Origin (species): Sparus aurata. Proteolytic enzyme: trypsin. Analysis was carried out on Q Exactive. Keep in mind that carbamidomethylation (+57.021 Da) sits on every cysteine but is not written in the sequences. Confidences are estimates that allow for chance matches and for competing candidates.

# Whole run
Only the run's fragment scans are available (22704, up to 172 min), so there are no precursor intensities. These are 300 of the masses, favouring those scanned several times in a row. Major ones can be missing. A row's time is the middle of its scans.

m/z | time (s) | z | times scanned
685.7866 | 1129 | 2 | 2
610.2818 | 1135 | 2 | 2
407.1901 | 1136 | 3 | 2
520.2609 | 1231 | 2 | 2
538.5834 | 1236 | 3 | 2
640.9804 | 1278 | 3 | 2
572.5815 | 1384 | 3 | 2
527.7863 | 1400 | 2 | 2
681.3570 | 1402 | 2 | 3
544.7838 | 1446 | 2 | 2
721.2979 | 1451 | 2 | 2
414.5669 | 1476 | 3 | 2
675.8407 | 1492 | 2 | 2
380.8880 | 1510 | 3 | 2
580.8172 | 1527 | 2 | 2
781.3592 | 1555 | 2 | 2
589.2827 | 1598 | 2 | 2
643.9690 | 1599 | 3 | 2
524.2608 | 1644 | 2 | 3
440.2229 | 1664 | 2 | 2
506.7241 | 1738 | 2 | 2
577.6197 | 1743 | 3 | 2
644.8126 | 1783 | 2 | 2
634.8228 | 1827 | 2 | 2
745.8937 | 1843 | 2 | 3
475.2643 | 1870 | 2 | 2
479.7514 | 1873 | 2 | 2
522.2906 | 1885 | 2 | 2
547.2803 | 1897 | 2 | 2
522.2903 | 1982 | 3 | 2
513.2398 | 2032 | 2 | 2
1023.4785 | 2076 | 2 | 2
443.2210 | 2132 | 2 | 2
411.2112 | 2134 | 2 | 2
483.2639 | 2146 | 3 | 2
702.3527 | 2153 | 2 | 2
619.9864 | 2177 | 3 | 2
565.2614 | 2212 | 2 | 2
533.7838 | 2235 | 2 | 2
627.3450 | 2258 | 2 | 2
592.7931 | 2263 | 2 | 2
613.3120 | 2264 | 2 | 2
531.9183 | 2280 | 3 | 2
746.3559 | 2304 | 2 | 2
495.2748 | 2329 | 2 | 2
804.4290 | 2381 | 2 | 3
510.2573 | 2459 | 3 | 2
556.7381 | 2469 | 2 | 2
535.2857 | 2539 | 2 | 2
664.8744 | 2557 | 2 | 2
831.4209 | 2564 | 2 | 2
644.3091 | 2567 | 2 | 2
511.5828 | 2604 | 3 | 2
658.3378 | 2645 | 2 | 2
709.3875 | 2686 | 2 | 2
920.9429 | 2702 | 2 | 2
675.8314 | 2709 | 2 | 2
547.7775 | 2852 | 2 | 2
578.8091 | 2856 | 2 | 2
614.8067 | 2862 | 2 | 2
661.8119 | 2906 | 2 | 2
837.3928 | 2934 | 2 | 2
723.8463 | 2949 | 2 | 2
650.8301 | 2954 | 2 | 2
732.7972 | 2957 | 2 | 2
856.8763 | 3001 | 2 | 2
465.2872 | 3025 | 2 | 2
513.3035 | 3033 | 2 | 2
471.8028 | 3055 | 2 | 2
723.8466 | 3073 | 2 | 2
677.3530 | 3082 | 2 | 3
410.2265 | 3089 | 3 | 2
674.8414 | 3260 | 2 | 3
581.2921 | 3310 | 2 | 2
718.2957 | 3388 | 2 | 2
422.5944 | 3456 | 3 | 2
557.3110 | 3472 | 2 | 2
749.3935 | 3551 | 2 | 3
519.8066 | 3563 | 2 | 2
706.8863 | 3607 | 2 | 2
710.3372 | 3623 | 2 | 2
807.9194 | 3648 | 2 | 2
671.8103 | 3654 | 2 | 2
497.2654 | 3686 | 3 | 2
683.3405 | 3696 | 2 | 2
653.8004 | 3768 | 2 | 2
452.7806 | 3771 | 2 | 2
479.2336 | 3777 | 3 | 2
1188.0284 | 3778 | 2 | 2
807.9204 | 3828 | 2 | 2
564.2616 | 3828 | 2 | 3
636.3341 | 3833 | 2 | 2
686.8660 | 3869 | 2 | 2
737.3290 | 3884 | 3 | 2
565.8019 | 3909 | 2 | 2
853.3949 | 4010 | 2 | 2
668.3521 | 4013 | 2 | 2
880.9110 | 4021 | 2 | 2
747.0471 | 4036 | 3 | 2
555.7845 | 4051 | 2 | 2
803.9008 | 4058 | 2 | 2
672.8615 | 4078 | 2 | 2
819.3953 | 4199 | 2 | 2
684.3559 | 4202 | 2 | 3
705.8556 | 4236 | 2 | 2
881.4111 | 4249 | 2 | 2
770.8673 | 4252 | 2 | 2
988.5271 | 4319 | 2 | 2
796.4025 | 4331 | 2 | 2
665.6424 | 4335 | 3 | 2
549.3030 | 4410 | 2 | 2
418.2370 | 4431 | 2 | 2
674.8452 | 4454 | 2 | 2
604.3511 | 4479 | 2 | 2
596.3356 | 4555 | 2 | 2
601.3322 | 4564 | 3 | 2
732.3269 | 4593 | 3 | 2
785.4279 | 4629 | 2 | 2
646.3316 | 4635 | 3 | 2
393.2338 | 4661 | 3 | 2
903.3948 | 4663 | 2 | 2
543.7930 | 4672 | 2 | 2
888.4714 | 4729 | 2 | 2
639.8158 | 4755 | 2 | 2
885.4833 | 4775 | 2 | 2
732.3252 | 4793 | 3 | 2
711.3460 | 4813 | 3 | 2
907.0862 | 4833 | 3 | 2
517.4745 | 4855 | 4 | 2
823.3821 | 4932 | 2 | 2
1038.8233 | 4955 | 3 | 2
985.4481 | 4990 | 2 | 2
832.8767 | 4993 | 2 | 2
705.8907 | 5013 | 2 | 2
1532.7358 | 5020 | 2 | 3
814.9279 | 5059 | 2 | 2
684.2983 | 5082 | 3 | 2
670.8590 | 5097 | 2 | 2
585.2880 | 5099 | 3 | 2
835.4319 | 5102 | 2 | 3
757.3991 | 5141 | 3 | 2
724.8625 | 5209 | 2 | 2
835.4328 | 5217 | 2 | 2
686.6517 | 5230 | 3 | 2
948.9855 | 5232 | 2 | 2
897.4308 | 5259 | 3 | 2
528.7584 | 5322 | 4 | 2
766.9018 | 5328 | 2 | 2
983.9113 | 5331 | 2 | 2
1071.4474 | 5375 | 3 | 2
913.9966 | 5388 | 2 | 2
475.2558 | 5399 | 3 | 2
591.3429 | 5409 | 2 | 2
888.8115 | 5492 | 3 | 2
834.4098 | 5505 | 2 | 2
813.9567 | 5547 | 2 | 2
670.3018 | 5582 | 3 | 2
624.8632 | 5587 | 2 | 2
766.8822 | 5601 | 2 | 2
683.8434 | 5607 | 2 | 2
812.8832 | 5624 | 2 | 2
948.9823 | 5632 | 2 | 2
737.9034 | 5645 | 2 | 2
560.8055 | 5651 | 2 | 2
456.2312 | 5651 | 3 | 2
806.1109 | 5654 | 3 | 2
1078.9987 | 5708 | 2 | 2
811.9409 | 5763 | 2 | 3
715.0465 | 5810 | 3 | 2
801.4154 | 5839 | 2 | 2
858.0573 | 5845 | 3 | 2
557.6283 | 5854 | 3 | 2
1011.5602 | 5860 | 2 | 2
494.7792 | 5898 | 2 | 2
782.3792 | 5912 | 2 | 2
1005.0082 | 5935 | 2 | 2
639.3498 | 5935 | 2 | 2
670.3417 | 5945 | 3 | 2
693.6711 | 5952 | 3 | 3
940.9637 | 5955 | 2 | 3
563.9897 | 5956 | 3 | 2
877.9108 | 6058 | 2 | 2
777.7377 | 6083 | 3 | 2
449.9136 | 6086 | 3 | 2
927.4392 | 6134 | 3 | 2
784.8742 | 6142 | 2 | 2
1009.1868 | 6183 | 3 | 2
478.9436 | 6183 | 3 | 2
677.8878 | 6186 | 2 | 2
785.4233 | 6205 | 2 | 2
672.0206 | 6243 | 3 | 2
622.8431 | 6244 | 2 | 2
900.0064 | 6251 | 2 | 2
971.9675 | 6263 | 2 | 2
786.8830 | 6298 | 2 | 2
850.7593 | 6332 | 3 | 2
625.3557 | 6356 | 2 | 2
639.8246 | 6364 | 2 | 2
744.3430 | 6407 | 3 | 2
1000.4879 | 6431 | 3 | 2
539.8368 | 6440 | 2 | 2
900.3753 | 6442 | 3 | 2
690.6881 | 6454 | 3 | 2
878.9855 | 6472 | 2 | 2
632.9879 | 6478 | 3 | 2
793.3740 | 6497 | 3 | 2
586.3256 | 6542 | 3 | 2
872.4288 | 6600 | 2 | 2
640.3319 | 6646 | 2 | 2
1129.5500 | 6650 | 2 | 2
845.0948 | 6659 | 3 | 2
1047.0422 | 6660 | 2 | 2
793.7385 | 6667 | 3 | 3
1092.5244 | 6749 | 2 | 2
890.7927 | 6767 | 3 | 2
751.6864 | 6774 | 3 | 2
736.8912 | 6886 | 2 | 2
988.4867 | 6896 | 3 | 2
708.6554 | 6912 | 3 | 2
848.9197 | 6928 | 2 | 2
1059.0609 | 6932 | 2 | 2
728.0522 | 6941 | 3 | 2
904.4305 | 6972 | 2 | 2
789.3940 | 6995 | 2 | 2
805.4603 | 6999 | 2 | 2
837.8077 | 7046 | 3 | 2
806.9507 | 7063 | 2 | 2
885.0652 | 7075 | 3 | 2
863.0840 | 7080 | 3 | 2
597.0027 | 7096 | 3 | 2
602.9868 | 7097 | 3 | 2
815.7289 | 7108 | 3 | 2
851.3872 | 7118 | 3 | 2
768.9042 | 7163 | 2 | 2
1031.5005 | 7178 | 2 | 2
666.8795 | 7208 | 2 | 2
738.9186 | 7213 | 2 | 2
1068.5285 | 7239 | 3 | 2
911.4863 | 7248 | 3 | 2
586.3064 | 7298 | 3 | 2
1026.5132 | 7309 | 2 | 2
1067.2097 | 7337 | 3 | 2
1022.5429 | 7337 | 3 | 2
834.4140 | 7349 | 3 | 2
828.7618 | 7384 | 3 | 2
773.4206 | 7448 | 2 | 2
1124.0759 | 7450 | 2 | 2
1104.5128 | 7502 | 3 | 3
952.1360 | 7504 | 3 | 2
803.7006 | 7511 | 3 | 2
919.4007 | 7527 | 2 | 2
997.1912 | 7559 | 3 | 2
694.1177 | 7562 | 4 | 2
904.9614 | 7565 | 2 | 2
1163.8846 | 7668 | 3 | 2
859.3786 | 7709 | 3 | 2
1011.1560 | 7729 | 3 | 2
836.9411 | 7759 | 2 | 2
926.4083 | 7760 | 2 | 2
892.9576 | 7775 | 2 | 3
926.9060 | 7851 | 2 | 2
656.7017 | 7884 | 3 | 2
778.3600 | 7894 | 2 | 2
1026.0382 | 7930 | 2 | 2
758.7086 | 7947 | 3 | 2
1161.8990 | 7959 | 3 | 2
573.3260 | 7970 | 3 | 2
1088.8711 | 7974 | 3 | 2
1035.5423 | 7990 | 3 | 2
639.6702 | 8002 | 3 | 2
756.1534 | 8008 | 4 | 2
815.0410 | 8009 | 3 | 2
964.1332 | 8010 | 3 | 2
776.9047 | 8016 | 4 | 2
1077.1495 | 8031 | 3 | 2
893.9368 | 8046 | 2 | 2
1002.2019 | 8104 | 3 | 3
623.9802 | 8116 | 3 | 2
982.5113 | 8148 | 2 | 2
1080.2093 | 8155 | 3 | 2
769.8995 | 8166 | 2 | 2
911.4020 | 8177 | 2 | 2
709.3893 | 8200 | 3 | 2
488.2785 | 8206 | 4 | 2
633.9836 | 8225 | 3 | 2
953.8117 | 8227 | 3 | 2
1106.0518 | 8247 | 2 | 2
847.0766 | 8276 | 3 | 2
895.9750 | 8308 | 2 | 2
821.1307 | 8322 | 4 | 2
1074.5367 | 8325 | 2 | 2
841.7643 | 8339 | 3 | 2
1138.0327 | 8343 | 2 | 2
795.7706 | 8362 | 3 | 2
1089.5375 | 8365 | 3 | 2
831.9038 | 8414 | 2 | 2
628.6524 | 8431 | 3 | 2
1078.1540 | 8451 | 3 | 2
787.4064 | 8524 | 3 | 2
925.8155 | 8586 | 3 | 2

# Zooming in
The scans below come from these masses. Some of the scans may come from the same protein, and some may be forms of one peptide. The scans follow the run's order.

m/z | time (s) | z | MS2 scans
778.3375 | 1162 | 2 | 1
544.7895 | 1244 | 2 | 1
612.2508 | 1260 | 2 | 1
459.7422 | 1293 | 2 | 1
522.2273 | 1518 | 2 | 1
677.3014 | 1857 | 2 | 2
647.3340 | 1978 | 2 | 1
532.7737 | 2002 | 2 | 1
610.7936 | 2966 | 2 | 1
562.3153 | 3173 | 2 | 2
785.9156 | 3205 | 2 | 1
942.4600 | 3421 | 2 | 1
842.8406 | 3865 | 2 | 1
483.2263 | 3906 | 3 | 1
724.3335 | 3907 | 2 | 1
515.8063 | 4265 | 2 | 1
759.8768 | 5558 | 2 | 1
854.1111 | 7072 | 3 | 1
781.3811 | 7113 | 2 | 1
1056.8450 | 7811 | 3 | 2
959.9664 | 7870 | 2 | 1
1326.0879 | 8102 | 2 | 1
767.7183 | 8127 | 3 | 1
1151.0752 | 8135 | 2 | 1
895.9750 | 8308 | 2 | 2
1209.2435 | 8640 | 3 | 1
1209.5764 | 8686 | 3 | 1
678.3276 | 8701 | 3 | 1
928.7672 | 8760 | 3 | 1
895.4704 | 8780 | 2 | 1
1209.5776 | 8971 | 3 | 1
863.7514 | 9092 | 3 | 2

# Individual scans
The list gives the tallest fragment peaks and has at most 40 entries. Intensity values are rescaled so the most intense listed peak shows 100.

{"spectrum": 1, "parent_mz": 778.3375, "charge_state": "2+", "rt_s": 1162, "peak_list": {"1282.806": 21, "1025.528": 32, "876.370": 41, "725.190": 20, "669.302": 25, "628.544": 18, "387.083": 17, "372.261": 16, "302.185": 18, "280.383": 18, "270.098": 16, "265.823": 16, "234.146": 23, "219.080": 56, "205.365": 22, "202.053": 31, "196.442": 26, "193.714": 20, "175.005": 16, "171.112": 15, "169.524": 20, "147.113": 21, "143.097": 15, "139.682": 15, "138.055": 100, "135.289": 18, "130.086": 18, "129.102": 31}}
Plausible peptides:
1) AM(ox)IGYQSHDDTSSK 90%
From: Eukaryotic translation initiation factor 4E family member 1c (eif4e1c, A0A671YPX2)
Explained peaks:
mz,ion
129.102,y1-H2O+
130.086,y1-NH3+
147.113,y1+
219.080,b2+
234.146,y2+
669.302,y12++
876.370,y8+

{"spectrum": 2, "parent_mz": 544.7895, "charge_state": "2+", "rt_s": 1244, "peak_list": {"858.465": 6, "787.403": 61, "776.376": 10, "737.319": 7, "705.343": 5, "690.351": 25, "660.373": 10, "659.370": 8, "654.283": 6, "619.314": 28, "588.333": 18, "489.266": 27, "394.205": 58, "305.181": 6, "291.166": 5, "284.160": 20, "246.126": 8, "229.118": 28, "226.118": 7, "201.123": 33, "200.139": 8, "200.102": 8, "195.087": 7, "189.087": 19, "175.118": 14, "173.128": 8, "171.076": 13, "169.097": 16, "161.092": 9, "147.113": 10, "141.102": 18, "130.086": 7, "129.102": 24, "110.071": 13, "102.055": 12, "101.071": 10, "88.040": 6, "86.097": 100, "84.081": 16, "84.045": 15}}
Plausible peptides:
1) TSLPAGAQSTR 99%
From: Basement membrane-specific heparan sulfate proteoglycan core protein-like (LOC115582735, A0A671WG67)
Explained peaks:
mz,ion
84.045,Imm-Q-NH3
86.097,Imm-L/I
101.071,Imm-Q
141.102,internal-PA-CO
161.092,a2+
169.097,internal-PA
171.076,b2-H2O+
173.128,internal-SL-CO
175.118,y1+
189.087,b2+
200.102,internal-AQ
201.123,internal-SL
226.118,internal-PAG
284.160,b3-H2O+
394.205,y8++
619.314,y6+
690.351,y7+
787.403,y8+

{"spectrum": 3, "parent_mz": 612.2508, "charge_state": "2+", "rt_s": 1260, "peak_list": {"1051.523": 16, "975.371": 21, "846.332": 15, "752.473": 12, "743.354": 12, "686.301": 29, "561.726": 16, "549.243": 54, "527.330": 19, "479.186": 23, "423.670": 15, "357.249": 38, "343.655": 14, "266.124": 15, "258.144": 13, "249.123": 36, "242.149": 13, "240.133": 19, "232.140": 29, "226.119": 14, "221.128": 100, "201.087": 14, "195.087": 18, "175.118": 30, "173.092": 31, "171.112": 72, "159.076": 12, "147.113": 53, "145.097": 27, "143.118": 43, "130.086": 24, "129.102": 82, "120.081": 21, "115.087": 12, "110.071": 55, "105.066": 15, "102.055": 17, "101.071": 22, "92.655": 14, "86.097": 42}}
Plausible peptides:
1) TFECHGMEGR 99%
From: F5/8 type C domain-containing protein (A0A671TNG7)
Explained peaks:
mz,ion
102.055,Imm-E
110.071,Imm-H
120.081,Imm-F
175.118,y1+
195.087,internal-HG
221.128,a2+
232.140,y2+
249.123,b2+
343.655,y6++
423.670,y7++
479.186,y8-H2O++
549.243,y5+
561.726,y9++
686.301,y6+
846.332,y7+
975.371,y8+

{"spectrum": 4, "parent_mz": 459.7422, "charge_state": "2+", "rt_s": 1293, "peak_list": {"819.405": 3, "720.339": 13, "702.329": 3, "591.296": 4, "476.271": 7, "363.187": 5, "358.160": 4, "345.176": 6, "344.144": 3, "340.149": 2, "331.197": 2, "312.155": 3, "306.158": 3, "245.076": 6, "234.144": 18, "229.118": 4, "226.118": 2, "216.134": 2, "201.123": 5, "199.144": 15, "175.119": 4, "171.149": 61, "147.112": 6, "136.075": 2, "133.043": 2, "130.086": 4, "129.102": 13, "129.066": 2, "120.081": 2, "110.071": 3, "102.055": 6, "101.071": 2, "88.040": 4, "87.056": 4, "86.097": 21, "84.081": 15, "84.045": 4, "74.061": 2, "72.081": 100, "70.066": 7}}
Plausible peptides:
1) VVEDIESK 99%
From: Envoplakin-like (LOC115575925, A0A671TZM8)
Explained peaks:
mz,ion
72.081,Imm-V
84.045,Imm-E-H2O
84.081,Imm-K-NH3
86.097,Imm-L/I
88.040,Imm-D
102.055,Imm-E
129.102,y1-H2O+
130.086,y1-NH3+
147.112,y1+
171.149,a2+
199.144,b2+
201.123,internal-VE-CO
216.134,y2-H2O+
229.118,internal-VE
234.144,y2+
245.076,internal-ED
340.149,internal-EDI-H2O
344.144,internal-VED
345.176,y3-H2O+
358.160,internal-EDI
363.187,y3+
476.271,y4+
591.296,y5+
702.329,y6-H2O+
720.339,y6+
819.405,y7+

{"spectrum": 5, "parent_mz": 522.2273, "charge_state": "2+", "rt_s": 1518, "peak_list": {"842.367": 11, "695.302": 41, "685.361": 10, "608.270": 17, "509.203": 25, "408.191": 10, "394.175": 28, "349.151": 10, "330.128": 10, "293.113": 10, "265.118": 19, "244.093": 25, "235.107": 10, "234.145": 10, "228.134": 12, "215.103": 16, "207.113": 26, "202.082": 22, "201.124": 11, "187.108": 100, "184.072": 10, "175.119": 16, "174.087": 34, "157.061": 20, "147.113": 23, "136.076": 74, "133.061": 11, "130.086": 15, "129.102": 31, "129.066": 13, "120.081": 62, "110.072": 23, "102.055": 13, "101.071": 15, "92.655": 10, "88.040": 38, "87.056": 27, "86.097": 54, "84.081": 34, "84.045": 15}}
Plausible peptides:
1) NSFSVDCSK 99%
From: Filamin A (flna, A0A671TL89)
Explained peaks:
mz,ion
84.081,Imm-K-NH3
87.056,a1+
88.040,Imm-D
120.081,Imm-F
129.102,y1-H2O+
130.086,y1-NH3+
147.113,y1+
174.087,a2+
184.072,b2-H2O+
202.082,b2+
234.145,y2+
349.151,b3+
394.175,y3+
509.203,y4+
608.270,y5+
695.302,y6+
842.367,y7+

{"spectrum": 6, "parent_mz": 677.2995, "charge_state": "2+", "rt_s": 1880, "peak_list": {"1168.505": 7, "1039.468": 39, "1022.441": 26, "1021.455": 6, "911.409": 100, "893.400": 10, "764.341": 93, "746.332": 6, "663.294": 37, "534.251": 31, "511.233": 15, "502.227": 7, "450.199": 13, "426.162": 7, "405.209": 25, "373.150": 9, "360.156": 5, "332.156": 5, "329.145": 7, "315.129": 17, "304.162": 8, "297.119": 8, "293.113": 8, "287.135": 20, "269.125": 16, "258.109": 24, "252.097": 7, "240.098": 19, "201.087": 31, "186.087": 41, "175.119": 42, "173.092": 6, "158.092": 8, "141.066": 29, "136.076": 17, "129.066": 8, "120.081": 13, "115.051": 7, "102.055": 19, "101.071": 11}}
Plausible peptides:
1) GGAEQFTEETER 99%
From: T-complex protein 1 subunit eta (CCT7, A0A671TS45)
Explained peaks:
mz,ion
101.071,Imm-Q
102.055,Imm-E
115.051,b2+
120.081,Imm-F
129.066,internal-GA
158.092,a3+
173.092,internal-AE-CO
175.119,y1+
186.087,b3+
201.087,internal-AE
240.098,internal-EQ-H2O
258.109,internal-EQ
287.135,y2-NH3+
297.119,b4-H2O+
304.162,y2+
315.129,b4+
329.145,internal-AEQ
405.209,y3+
426.162,b5-NH3+
511.233,y8-H2O++
534.251,y4+
663.294,y5+
746.332,y6-H2O+
764.341,y6+
893.400,y7-H2O+
911.409,y7+
1021.455,y8-H2O+
1022.441,y8-NH3+
1039.468,y8+
1168.505,y9+

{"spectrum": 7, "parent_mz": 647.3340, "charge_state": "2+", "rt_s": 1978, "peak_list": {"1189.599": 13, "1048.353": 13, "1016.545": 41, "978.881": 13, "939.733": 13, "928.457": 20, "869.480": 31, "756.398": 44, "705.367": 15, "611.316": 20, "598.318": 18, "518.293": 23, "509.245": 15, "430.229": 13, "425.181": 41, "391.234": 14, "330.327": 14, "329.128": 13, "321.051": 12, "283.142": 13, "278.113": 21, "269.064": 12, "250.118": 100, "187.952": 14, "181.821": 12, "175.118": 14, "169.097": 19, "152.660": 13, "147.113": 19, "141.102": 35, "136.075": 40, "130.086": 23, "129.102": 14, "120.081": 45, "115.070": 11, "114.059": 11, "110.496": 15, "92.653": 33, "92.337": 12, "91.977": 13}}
Plausible peptides:
1) NYFLTHAQTAK 99%
From: calpain-2 (U5YQL7)
Explained peaks:
mz,ion
120.081,Imm-F
129.102,y1-H2O+
130.086,y1-NH3+
136.075,Imm-Y
147.113,y1+
250.118,a2+
278.113,b2+
425.181,b3+
430.229,y4-NH3+
518.293,y5+
756.398,y7+
869.480,y8+
1016.545,y9+

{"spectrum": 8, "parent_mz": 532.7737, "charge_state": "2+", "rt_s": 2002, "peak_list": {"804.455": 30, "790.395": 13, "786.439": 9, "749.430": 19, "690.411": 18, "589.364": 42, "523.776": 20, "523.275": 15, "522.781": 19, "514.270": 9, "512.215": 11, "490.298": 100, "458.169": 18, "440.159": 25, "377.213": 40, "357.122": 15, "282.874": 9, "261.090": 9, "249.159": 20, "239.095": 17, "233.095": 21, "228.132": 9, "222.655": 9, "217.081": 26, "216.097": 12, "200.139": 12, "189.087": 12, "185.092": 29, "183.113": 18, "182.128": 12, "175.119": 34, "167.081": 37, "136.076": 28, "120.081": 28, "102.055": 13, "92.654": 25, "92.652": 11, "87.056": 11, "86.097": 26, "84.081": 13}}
Plausible peptides:
1) EMNTVITTR 99%
From: Envoplakin-like (LOC115575925, A0A671TZM8)
Explained peaks:
mz,ion
86.097,Imm-L/I
87.056,Imm-N
102.055,a1+
175.119,y1+
216.097,internal-NT
233.095,a2+
261.090,b2+
357.122,b3-H2O+
377.213,y3+
458.169,b4-H2O+
490.298,y4+
589.364,y5+
690.411,y6+
786.439,y7-H2O+
804.455,y7+

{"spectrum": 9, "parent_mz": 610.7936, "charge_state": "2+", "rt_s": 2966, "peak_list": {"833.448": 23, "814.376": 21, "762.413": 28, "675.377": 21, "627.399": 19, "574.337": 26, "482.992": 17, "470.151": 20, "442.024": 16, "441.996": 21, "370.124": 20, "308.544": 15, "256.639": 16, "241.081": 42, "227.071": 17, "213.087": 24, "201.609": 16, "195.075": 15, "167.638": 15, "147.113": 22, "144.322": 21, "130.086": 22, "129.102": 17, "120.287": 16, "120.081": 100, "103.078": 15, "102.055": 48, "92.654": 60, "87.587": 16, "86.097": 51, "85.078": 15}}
Plausible peptides:
1) EEEASTWQLK 99%
From: Ezrin b (EZR, A0A671VIE1)
Explained peaks:
mz,ion
86.097,Imm-L/I
102.055,a1+
129.102,y1-H2O+
130.086,y1-NH3+
147.113,y1+
241.081,b2-H2O+
370.124,b3-H2O+
574.337,y4+
675.377,y5+
762.413,y6+
833.448,y7+

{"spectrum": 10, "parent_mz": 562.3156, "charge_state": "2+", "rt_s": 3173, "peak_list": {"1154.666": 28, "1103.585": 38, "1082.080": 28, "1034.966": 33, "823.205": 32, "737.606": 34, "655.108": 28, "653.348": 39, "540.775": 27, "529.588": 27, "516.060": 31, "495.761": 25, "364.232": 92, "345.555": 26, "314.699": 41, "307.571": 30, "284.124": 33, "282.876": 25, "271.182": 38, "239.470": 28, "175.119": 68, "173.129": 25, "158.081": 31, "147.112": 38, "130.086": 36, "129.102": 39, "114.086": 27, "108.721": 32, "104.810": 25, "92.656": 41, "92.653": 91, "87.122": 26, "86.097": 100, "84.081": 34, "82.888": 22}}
Plausible peptides: no confident match

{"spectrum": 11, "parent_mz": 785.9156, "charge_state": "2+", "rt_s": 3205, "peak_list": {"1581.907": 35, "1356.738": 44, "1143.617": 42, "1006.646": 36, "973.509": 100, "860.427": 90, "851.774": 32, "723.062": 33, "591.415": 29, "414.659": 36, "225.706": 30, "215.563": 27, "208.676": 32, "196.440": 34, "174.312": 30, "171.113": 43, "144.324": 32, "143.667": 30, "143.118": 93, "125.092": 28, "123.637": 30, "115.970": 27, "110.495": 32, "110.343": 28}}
Plausible peptides:
1) AVEQGLIDQGHLYK 90%
From: Envoplakin-like (LOC115575925, A0A671TZM8)
Explained peaks:
mz,ion
143.118,a2+
171.113,b2+
860.427,y7+
973.509,y8+
1143.617,y10+

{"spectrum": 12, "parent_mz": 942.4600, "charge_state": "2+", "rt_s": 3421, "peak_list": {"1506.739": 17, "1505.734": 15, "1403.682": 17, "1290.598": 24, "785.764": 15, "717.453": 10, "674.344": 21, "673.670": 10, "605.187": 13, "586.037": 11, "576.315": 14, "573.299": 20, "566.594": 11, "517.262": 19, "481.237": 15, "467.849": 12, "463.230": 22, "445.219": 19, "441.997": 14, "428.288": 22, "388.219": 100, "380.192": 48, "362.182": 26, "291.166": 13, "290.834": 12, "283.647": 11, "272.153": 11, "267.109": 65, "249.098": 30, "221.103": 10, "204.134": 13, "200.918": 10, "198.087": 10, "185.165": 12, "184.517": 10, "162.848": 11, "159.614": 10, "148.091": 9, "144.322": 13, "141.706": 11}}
Plausible peptides:
1) EHLTLCEVEVTGQPSGK 99%
From: F5/8 type C domain-containing protein (A0A671TNG7)
Explained peaks:
mz,ion
204.134,y2+
249.098,b2-H2O+
267.109,b2+
291.166,y3+
362.182,b3-H2O+
380.192,b3+
388.219,y4+
463.230,b4-H2O+
481.237,b4+
573.299,y6+
576.315,b5-H2O+
674.344,y7+
1290.598,y12+
1403.682,y13+

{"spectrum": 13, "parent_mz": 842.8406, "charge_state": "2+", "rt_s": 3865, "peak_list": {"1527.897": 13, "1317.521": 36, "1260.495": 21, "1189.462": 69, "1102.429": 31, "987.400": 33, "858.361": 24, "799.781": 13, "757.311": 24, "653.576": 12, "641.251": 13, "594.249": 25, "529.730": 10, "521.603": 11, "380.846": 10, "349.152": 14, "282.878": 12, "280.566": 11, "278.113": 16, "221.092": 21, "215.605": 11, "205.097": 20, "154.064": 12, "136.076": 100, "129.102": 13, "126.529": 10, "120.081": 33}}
Plausible peptides:
1) FGYGASDETYMQCR 99%
From: Glucosamine 6-phosphate N-acetyltransferase (GNPNAT1, A0A671VEH9)
Explained peaks:
mz,ion
120.081,Imm-F
136.076,Imm-Y
205.097,b2+
221.092,internal-GY
278.113,internal-GYG
349.152,internal-GYGA
594.249,y4+
757.311,y5+
858.361,y6+
987.400,y7+
1102.429,y8+
1189.462,y9+
1260.495,y10+
1317.521,y11+

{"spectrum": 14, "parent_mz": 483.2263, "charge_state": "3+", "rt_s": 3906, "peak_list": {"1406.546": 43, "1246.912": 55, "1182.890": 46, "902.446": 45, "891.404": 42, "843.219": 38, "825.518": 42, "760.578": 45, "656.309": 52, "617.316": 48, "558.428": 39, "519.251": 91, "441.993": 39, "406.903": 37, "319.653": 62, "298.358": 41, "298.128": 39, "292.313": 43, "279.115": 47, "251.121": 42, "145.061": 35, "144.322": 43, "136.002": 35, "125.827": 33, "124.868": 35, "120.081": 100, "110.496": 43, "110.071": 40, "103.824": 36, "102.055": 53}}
Plausible peptides:
1) DGELMFVHSAEGR 90%
From: calpain-2 (U5YQL7)
Explained peaks:
mz,ion
102.055,Imm-E
110.071,Imm-H
120.081,Imm-F
145.061,a2+
251.121,y5-H2O++
319.653,y6-H2O++
519.251,y5+
656.309,y6+
902.446,y8+

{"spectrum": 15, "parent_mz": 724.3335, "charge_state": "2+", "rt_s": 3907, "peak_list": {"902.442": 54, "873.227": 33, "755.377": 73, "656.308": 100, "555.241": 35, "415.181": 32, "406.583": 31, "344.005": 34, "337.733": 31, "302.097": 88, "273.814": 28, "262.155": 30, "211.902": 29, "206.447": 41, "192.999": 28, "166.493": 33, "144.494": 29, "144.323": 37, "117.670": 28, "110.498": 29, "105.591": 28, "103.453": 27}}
Plausible peptides:
1) DGELMFVHSAEGR 90%
From: calpain-2 (U5YQL7)
Explained peaks:
mz,ion
302.097,b3+
415.181,b4+
656.308,y6+
755.377,y7+
902.442,y8+

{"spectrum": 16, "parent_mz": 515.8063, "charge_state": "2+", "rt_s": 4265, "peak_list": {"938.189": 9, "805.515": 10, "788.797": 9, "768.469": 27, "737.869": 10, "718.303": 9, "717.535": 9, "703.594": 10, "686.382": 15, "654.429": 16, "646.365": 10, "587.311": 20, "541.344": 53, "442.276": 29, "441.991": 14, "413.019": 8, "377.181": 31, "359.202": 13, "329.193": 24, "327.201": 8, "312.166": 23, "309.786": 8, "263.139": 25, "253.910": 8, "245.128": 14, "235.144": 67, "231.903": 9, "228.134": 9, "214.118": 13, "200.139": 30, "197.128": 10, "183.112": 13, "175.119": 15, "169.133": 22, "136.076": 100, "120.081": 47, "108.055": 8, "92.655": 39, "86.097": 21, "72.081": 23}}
Plausible peptides:
1) YVNIVIPGR 99%
From: F5/8 type C domain-containing protein (A0A671TNG7)
Explained peaks:
mz,ion
72.081,Imm-V
86.097,Imm-L/I
136.076,Imm-Y
175.119,y1+
200.139,internal-NI-CO
214.118,internal-VN
228.134,internal-NI
235.144,a2+
245.128,b2-H2O+
263.139,b2+
312.166,y3-NH3+
327.201,internal-VNI
329.193,y3+
377.181,b3+
442.276,y4+
541.344,y5+
654.429,y6+
768.469,y7+

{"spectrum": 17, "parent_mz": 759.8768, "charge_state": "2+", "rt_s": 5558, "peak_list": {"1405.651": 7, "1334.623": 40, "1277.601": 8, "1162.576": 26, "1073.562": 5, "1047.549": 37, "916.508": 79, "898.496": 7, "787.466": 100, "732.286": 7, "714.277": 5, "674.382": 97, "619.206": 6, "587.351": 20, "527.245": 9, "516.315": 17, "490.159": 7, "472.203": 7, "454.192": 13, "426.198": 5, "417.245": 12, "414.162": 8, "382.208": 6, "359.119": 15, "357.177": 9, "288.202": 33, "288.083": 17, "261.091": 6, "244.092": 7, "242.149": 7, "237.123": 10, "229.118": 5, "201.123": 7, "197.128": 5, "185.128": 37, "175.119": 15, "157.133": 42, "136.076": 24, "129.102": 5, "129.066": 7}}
Plausible peptides:
1) LAGDDMEISAVELR 99%
From: calpain-2 (U5YQL7)
Explained peaks:
mz,ion
129.066,internal-AG
157.133,a2+
175.119,y1+
185.128,b2+
201.123,internal-IS
229.118,internal-VE
242.149,b3+
244.092,internal-AGD
261.091,internal-ME
288.083,internal-GDD
288.202,y2+
357.177,b4+
359.119,internal-AGDD
417.245,y3+
454.192,b5-H2O+
472.203,b5+
516.315,y4+
587.351,y5+
674.382,y6+
714.277,b7-H2O+
732.286,b7+
787.466,y7+
898.496,y8-H2O+
916.508,y8+
1047.549,y9+
1162.576,y10+
1277.601,y11+
1334.623,y12+
1405.651,y13+

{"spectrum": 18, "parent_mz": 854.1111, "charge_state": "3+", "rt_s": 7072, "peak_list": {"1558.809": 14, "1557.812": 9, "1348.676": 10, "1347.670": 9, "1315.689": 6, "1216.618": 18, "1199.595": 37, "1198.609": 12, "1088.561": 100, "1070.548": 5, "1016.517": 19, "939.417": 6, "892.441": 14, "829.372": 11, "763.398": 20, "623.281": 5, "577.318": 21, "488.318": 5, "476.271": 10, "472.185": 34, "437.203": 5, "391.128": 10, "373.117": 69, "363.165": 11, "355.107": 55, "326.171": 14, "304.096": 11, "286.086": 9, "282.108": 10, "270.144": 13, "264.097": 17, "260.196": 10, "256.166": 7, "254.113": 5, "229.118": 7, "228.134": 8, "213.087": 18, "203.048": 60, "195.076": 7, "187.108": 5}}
Plausible peptides:
1) VGVAYNVDGKPLPSFPANMDVLTR 60%
From: Adenylosuccinate synthetase (adssl, A0A671TQW3), if the peptide is right
Explained peaks:
mz,ion
256.166,b3+
488.318,y4+
1016.517,y9+
1347.670,y12+
1348.676,y12+ isotope
1557.812,y14+
1558.809,y14+ isotope

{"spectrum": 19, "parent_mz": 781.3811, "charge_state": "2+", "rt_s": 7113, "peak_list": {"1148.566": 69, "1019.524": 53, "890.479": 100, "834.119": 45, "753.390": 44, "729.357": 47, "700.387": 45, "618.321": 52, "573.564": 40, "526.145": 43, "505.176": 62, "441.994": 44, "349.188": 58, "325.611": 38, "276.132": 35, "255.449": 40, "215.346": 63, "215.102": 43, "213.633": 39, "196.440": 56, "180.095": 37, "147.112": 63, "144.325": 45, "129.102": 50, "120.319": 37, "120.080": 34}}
Plausible peptides:
1) VDAQEEWELLAMK 99%
From: von Willebrand factor A domain-containing protein 5A-like (LOC115566878, A0A671W736)
Explained peaks:
mz,ion
129.102,y1-H2O+
147.112,y1+
215.102,b2+
349.188,y3+
890.479,y7+
1019.524,y8+
1148.566,y9+

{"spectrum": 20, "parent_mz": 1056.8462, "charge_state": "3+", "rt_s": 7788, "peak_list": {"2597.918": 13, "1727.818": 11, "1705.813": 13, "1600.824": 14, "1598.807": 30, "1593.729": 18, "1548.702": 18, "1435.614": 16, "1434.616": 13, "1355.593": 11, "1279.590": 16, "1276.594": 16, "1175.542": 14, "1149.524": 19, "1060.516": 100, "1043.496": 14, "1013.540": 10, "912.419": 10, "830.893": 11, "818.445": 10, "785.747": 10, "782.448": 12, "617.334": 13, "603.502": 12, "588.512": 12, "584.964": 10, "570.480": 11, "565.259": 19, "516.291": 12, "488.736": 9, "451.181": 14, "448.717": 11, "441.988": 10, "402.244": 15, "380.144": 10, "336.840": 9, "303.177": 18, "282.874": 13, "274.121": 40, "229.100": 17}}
Plausible peptides:
1) AAMFPETLETGTTILSTQTDPSQMTNVQR 90%
From: Junction plakoglobin a (JUP, A0A671TTF4)
Explained peaks:
mz,ion
274.121,b3+
303.177,y2+
402.244,y3+
516.291,y4+
617.334,y5+
1043.496,y9-NH3+
1060.516,y9+
1175.542,y10+
1276.594,y11+
1705.813,y15+

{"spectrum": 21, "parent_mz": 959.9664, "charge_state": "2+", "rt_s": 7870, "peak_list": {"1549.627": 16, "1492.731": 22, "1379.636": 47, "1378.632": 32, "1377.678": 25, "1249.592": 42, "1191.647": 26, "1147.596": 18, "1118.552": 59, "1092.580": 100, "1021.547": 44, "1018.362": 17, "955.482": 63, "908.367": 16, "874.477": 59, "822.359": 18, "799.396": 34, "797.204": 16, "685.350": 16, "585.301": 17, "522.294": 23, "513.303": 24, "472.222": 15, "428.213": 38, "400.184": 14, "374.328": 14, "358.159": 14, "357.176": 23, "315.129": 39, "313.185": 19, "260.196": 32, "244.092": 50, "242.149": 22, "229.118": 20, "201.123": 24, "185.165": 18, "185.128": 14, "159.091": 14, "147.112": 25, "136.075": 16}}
Plausible peptides:
1) IAQDLEMYGVNYFDIK 99%
From: Ezrin b (EZR, A0A671VIE1)
Explained peaks:
mz,ion
136.075,Imm-Y
147.112,y1+
185.128,b2+
201.123,internal-DL-CO
229.118,internal-DL
244.092,internal-QD
260.196,y2+
313.185,b3+
315.129,internal-AQD
357.176,internal-QDL
358.159,internal-DLE
428.213,b4+
522.294,y4+
685.350,y5+
799.396,y6+
955.482,y8+
1118.552,y9+
1249.592,y10+
1378.632,y11+
1379.636,b12-H2O+

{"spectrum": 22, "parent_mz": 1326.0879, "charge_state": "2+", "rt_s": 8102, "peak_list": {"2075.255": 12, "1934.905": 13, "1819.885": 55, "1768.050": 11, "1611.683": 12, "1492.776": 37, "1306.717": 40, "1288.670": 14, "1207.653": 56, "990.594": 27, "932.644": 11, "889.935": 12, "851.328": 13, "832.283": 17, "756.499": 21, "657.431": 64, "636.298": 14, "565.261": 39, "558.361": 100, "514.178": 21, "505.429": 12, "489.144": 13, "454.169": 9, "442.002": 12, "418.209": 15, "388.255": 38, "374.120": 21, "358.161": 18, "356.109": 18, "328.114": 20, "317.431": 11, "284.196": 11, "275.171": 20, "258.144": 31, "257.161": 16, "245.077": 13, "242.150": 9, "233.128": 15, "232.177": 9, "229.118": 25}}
Plausible peptides:
1) LDEEDDDPDDGEVGCSFVVGLIQK 99%
From: calpain-2 (U5YQL7)
Explained peaks:
mz,ion
229.118,b2+
242.150,internal-IQ
245.077,internal-DE
257.161,y2-H2O+
258.144,y2-NH3+
275.171,y2+
284.196,internal-GLI
328.114,internal-DDP
356.109,internal-DEE-H2O
358.161,b3+
374.120,internal-DEE
388.255,y3+
489.144,internal-DEED
514.178,internal-PDDGE
558.361,y5+
657.431,y6+
756.499,y7+
832.283,b7+
990.594,y9+
1207.653,y11+
1306.717,y12+
1492.776,y14+
1819.885,y17+
1934.905,y18+

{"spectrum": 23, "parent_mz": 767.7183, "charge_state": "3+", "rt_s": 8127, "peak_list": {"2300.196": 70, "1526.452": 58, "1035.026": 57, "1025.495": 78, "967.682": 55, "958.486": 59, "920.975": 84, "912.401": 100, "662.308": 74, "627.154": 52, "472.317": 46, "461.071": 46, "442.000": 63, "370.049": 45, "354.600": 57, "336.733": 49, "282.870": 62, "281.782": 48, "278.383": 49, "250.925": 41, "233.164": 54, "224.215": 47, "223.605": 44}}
Plausible peptides:
1) FLAITTDCLQLLSYGNQESK 60%
From: Junction plakoglobin a (JUP, A0A671TTF4), if the peptide is right
Explained peaks:
mz,ion
233.164,a2+
662.308,y6+
912.401,y8+
1025.495,y9+

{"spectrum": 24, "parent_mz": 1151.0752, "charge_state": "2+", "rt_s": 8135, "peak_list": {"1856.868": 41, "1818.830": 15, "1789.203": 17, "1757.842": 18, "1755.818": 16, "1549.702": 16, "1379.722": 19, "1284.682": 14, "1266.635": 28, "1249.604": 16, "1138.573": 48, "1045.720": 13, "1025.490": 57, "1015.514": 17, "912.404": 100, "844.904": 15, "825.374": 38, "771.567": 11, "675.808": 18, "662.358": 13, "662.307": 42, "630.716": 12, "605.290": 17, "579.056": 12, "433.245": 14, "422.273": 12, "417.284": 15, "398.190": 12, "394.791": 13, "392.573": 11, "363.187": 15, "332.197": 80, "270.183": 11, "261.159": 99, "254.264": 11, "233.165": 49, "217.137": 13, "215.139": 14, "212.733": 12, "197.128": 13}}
Plausible peptides:
1) FLAITTDCLQLLSYGNQESK 99%
From: Junction plakoglobin a (JUP, A0A671TTF4)
Explained peaks:
mz,ion
197.128,internal-IT-H2O
215.139,internal-IT
233.165,a2+
261.159,b2+
332.197,b3+
363.187,y3+
605.290,y5+
662.307,y6+
825.374,y7+
912.404,y8+
1025.490,y9+
1138.573,y10+
1249.604,y11-NH3+
1266.635,y11+
1379.722,y12+
1755.818,y15+
1856.868,y16+

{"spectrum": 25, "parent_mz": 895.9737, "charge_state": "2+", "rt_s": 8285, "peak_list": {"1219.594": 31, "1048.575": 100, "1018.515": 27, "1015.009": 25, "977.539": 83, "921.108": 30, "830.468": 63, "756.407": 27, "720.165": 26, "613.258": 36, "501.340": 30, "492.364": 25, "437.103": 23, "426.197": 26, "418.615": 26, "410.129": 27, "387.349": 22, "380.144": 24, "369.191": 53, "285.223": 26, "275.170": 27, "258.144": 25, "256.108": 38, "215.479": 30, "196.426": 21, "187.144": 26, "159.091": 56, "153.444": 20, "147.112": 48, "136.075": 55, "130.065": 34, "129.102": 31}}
Plausible peptides:
1) WSIENIAFGSGGALLQK 99%
From: Nicotinamide phosphoribosyltransferase (NAMPT, A0A671Z1X5)
Explained peaks:
mz,ion
129.102,y1-H2O+
147.112,y1+
159.091,Imm-W
256.108,b2-H2O+
258.144,y2-NH3+
275.170,y2+
369.191,b3-H2O+
501.340,y4+
613.258,b5-NH3+
830.468,y9+
977.539,y10+
1018.515,b9+
1048.575,y11+

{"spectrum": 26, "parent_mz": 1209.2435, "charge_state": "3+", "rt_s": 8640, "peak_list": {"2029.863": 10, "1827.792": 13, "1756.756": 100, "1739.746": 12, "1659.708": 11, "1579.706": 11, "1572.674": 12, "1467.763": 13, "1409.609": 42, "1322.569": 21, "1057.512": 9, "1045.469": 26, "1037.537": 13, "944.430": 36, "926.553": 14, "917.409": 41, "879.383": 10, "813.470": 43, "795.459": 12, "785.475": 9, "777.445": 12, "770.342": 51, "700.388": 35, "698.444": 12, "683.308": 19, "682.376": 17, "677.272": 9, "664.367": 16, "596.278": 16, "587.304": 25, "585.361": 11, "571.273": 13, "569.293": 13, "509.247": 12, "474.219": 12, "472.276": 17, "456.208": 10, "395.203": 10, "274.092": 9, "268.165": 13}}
Plausible peptides:
1) DISTGLLLLPVASTDTSNAPSYSNYQFSSSNGRY 99%
From: Envoplakin-like (LOC115575925, A0A671TZM8)
Explained peaks:
mz,ion
268.165,internal-PVA
395.203,y3+
456.208,b5-H2O+
474.219,b5+
509.247,y4+
569.293,b6-H2O+
571.273,internal-PVASTD
587.304,b6+
596.278,y5+
682.376,b7-H2O+
683.308,y6+
700.388,b7+
770.342,y7+
785.475,a8+
795.459,b8-H2O+
813.470,b8+
917.409,y8+
926.553,b9+
1045.469,y9+
1322.569,y11+
1409.609,y12+
1572.674,y13+
1659.708,y14+
1756.756,y15+
1827.792,y16+

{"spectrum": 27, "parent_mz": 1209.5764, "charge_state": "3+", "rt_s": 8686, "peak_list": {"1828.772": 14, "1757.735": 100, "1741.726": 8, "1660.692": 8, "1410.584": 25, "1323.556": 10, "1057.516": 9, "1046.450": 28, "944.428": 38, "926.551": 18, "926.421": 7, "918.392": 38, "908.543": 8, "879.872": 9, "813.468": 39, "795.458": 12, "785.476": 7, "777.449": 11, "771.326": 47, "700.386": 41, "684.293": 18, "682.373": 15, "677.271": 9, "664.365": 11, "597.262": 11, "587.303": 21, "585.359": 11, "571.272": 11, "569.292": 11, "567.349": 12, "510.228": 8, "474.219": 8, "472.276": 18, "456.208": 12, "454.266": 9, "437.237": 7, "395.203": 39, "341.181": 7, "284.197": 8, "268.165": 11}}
Compared with scan 26, this peptide measures about 1.00 Da heavier. Recurring here: that scan's b5+, b6+, b7+, b8+, b9+ and y3+. Shifted by that mass: that scan's y5+ to 597.262, y6+ to 684.293, y7+ to 771.326, y8+ to 918.392, y9+ to 1046.450.
Plausible peptides:
1) DISTGLLLLPVASTDTSNAPSYSNYQFSSSN(deam)GRY 99%
From: Envoplakin-like (LOC115575925, A0A671TZM8)
Explained peaks:
mz,ion
268.165,internal-PVA
284.197,internal-GLL
395.203,y3+
456.208,b5-H2O+
474.219,b5+
510.228,y4+
569.292,b6-H2O+
571.272,internal-PVASTD
587.303,b6+
597.262,y5+
682.373,b7-H2O+
684.293,y6+
700.386,b7+
771.326,y7+
785.476,a8+
795.458,b8-H2O+
813.468,b8+
908.543,b9-H2O+
918.392,y8+
926.551,b9+
1046.450,y9+
1323.556,y11+
1410.584,y12+
1660.692,y14+
1757.735,y15+
1828.772,y16+

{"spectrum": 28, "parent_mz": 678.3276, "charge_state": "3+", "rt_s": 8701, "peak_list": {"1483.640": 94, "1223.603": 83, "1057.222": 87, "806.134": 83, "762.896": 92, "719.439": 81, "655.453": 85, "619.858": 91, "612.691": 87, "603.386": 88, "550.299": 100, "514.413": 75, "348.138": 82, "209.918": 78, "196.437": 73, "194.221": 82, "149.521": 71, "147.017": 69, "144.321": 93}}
Plausible peptides: unassigned

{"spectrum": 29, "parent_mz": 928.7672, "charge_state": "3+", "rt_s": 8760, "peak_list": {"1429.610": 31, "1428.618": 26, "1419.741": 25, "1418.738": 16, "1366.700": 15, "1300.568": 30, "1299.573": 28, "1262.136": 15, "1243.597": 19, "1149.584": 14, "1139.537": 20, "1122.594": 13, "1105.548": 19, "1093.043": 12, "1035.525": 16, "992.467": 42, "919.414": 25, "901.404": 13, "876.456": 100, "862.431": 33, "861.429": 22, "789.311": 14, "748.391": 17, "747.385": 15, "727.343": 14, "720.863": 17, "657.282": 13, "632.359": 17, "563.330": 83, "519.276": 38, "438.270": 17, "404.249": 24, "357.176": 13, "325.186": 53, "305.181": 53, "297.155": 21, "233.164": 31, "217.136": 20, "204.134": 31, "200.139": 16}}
Plausible peptides:
1) LMSANSSDLPLNIECFMNDIDVTGK 99%
From: Heat shock protein 4b (HSPA4, A0A671WZR4)
Explained peaks:
mz,ion
204.134,y2+
217.136,a2+
305.181,y3+
325.186,internal-PLN
357.176,internal-NIE
404.249,y4+
438.270,internal-LPLN
519.276,y5+
632.359,y6+
727.343,internal-PLNIEC
747.385,y7+
789.311,b8-NH3+
861.429,y8+
901.404,b9-H2O+
919.414,b9+
992.467,y9+
1139.537,y10+
1243.597,b12+
1299.573,y11+
1300.568,y11+ isotope
1428.618,y12+
1429.610,y12+ isotope

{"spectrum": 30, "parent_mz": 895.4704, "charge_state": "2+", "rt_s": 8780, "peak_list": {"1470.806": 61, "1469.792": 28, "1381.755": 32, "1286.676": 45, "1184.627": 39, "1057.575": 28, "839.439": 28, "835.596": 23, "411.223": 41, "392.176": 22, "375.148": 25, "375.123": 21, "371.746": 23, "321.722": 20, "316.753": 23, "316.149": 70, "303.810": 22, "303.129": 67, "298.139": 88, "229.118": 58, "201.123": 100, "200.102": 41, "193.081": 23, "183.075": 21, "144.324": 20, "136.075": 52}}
Plausible peptides:
1) DLSLYTLLHQTLAQSS 90%
From: CARD domain-containing protein (A0A671UWN0)
Explained peaks:
mz,ion
136.075,Imm-Y
193.081,y2+
200.102,internal-AQ
201.123,a2+
229.118,b2+
298.139,b3-H2O+
303.129,y3-H2O+
316.149,b3+
375.148,y4-NH3+
392.176,y4+
411.223,b4-H2O+
1184.627,b10+
1469.792,b13+

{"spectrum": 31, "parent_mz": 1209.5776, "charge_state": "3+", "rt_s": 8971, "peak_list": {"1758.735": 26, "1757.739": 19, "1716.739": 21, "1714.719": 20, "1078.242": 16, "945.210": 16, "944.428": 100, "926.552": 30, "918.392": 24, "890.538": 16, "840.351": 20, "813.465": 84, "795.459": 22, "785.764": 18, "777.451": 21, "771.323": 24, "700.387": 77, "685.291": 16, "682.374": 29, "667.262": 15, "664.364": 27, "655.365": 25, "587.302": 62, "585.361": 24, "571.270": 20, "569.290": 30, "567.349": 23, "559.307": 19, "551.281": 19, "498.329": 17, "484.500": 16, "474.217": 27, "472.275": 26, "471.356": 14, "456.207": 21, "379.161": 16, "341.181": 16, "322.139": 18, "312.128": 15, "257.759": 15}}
The same precursor as scan 27, but 5 min later. A modification may sit on another residue here, which would move the fragments between the two sites. The peaks in common include that scan's b5+, b6+, b7+, b8+, b9+, y7+, y8+ and y15+.
Plausible peptides:
1) DISTGLLLLPVASTDTSNAPSYSNYQFSSSNGR(cit)Y 60%
From: Envoplakin-like (LOC115575925, A0A671TZM8), if the peptide is right
Explained peaks:
mz,ion
322.139,y2-NH3+
379.161,y3-NH3+
456.207,b5-H2O+
474.217,b5+
559.307,a6+
569.290,b6-H2O+
571.270,internal-PVASTD
587.302,b6+
667.262,y6-NH3+
682.374,b7-H2O+
700.387,b7+
771.323,y7+
795.459,b8-H2O+
813.465,b8+
918.392,y8+
926.552,b9+
1757.739,y15+
1758.735,y15+ isotope

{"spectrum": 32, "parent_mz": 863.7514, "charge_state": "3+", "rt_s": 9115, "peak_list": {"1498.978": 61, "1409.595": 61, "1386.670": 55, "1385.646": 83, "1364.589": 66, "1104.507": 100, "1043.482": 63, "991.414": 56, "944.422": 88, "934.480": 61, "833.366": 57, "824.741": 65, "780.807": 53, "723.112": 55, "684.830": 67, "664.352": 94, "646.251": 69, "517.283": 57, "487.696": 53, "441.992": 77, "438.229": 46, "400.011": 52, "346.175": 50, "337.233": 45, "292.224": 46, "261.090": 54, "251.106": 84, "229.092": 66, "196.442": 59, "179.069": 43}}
Plausible peptides: no peptide assigned

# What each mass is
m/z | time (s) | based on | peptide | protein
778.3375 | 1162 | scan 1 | AM(ox)IGYQSHDDTSSK | eif4e1c
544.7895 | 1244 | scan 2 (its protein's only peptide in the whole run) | TSLPAGAQSTR | Basement membrane-specific heparan sulfate proteoglycan core protein-like (A0A671WG67) (rests on one peptide)
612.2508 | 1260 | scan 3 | TFECHGMEGR | F5/8 type C domain-containing protein (A0A671TNG7)
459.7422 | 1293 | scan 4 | VVEDIESK | Envoplakin-like (A0A671TZM8)
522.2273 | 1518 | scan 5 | NSFSVDCSK | flna
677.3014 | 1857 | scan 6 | GGAEQFTEETER | CCT7
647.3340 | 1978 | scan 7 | NYFLTHAQTAK | calpain-2 (U5YQL7)
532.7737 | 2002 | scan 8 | EMNTVITTR | Envoplakin-like (A0A671TZM8)
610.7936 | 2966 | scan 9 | EEEASTWQLK | EZR
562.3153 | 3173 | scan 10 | unlabelled | -
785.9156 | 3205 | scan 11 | AVEQGLIDQGHLYK | Envoplakin-like (A0A671TZM8)
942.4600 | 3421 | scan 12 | EHLTLCEVEVTGQPSGK | F5/8 type C domain-containing protein (A0A671TNG7)
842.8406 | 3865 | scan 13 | FGYGASDETYMQCR | GNPNAT1
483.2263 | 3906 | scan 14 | DGELMFVHSAEGR | calpain-2 (U5YQL7)
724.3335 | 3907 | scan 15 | DGELMFVHSAEGR | calpain-2 (U5YQL7)
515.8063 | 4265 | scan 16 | YVNIVIPGR | F5/8 type C domain-containing protein (A0A671TNG7)
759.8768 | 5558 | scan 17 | LAGDDMEISAVELR | calpain-2 (U5YQL7)
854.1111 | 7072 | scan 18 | VGVAYNVDGKPLPSFPANMDVLTR (uncertain) | adssl, if the peptide is right
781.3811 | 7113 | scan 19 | VDAQEEWELLAMK | von Willebrand factor A domain-containing protein 5A-like (A0A671W736)
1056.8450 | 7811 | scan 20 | AAMFPETLETGTTILSTQTDPSQMTNVQR | JUP
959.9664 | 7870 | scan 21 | IAQDLEMYGVNYFDIK | EZR
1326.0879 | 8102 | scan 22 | LDEEDDDPDDGEVGCSFVVGLIQK | calpain-2 (U5YQL7)
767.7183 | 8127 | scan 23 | FLAITTDCLQLLSYGNQESK (uncertain) | JUP, if the peptide is right
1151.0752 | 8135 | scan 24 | FLAITTDCLQLLSYGNQESK | JUP
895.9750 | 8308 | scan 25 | WSIENIAFGSGGALLQK | NAMPT
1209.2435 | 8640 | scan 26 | DISTGLLLLPVASTDTSNAPSYSNYQFSSSNGRY | Envoplakin-like (A0A671TZM8)
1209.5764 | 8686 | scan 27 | DISTGLLLLPVASTDTSNAPSYSNYQFSSSN(deam)GRY | Envoplakin-like (A0A671TZM8)
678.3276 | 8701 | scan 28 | unlabelled | -
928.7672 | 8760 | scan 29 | LMSANSSDLPLNIECFMNDIDVTGK | HSPA4
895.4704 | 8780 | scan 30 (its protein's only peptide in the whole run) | DLSLYTLLHQTLAQSS | CARD domain-containing protein (A0A671UWN0) (rests on one peptide)
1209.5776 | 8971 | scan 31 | DISTGLLLLPVASTDTSNAPSYSNYQFSSSNGR(cit)Y (uncertain) | Envoplakin-like (A0A671TZM8), if the peptide is right
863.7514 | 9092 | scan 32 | unlabelled | -

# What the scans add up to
- Scans 3, 12 and 16: 3 peptides of F5/8 type C domain-containing protein (A0A671TNG7). These scans cover residues 130-148 and 150-166 of its 323 residues.
- Scans 4, 8, 11, 26 and 27: 4 peptides of Envoplakin-like (LOC115575925, A0A671TZM8). These scans cover residues 467-474, 909-917, 1555-1568 and 1676-1709 of its 1709 residues. Scan 31 may belong here too.
- Scans 7, 14, 15, 17 and 22: 4 peptides of calpain-2 (U5YQL7). These scans cover residues 162-174, 388-411, 448-458 and 538-551 of its 697 residues.
- Scans 9 and 21: 2 peptides of Ezrin b (EZR, A0A671VIE1). These scans cover residues 267-282 and 512-521 of its 658 residues.
- Scans 20 and 24: 2 peptides of Junction plakoglobin a (JUP, A0A671TTF4). These scans cover residues 74-102 and 271-290 of its 724 residues. Scan 23 may belong here too.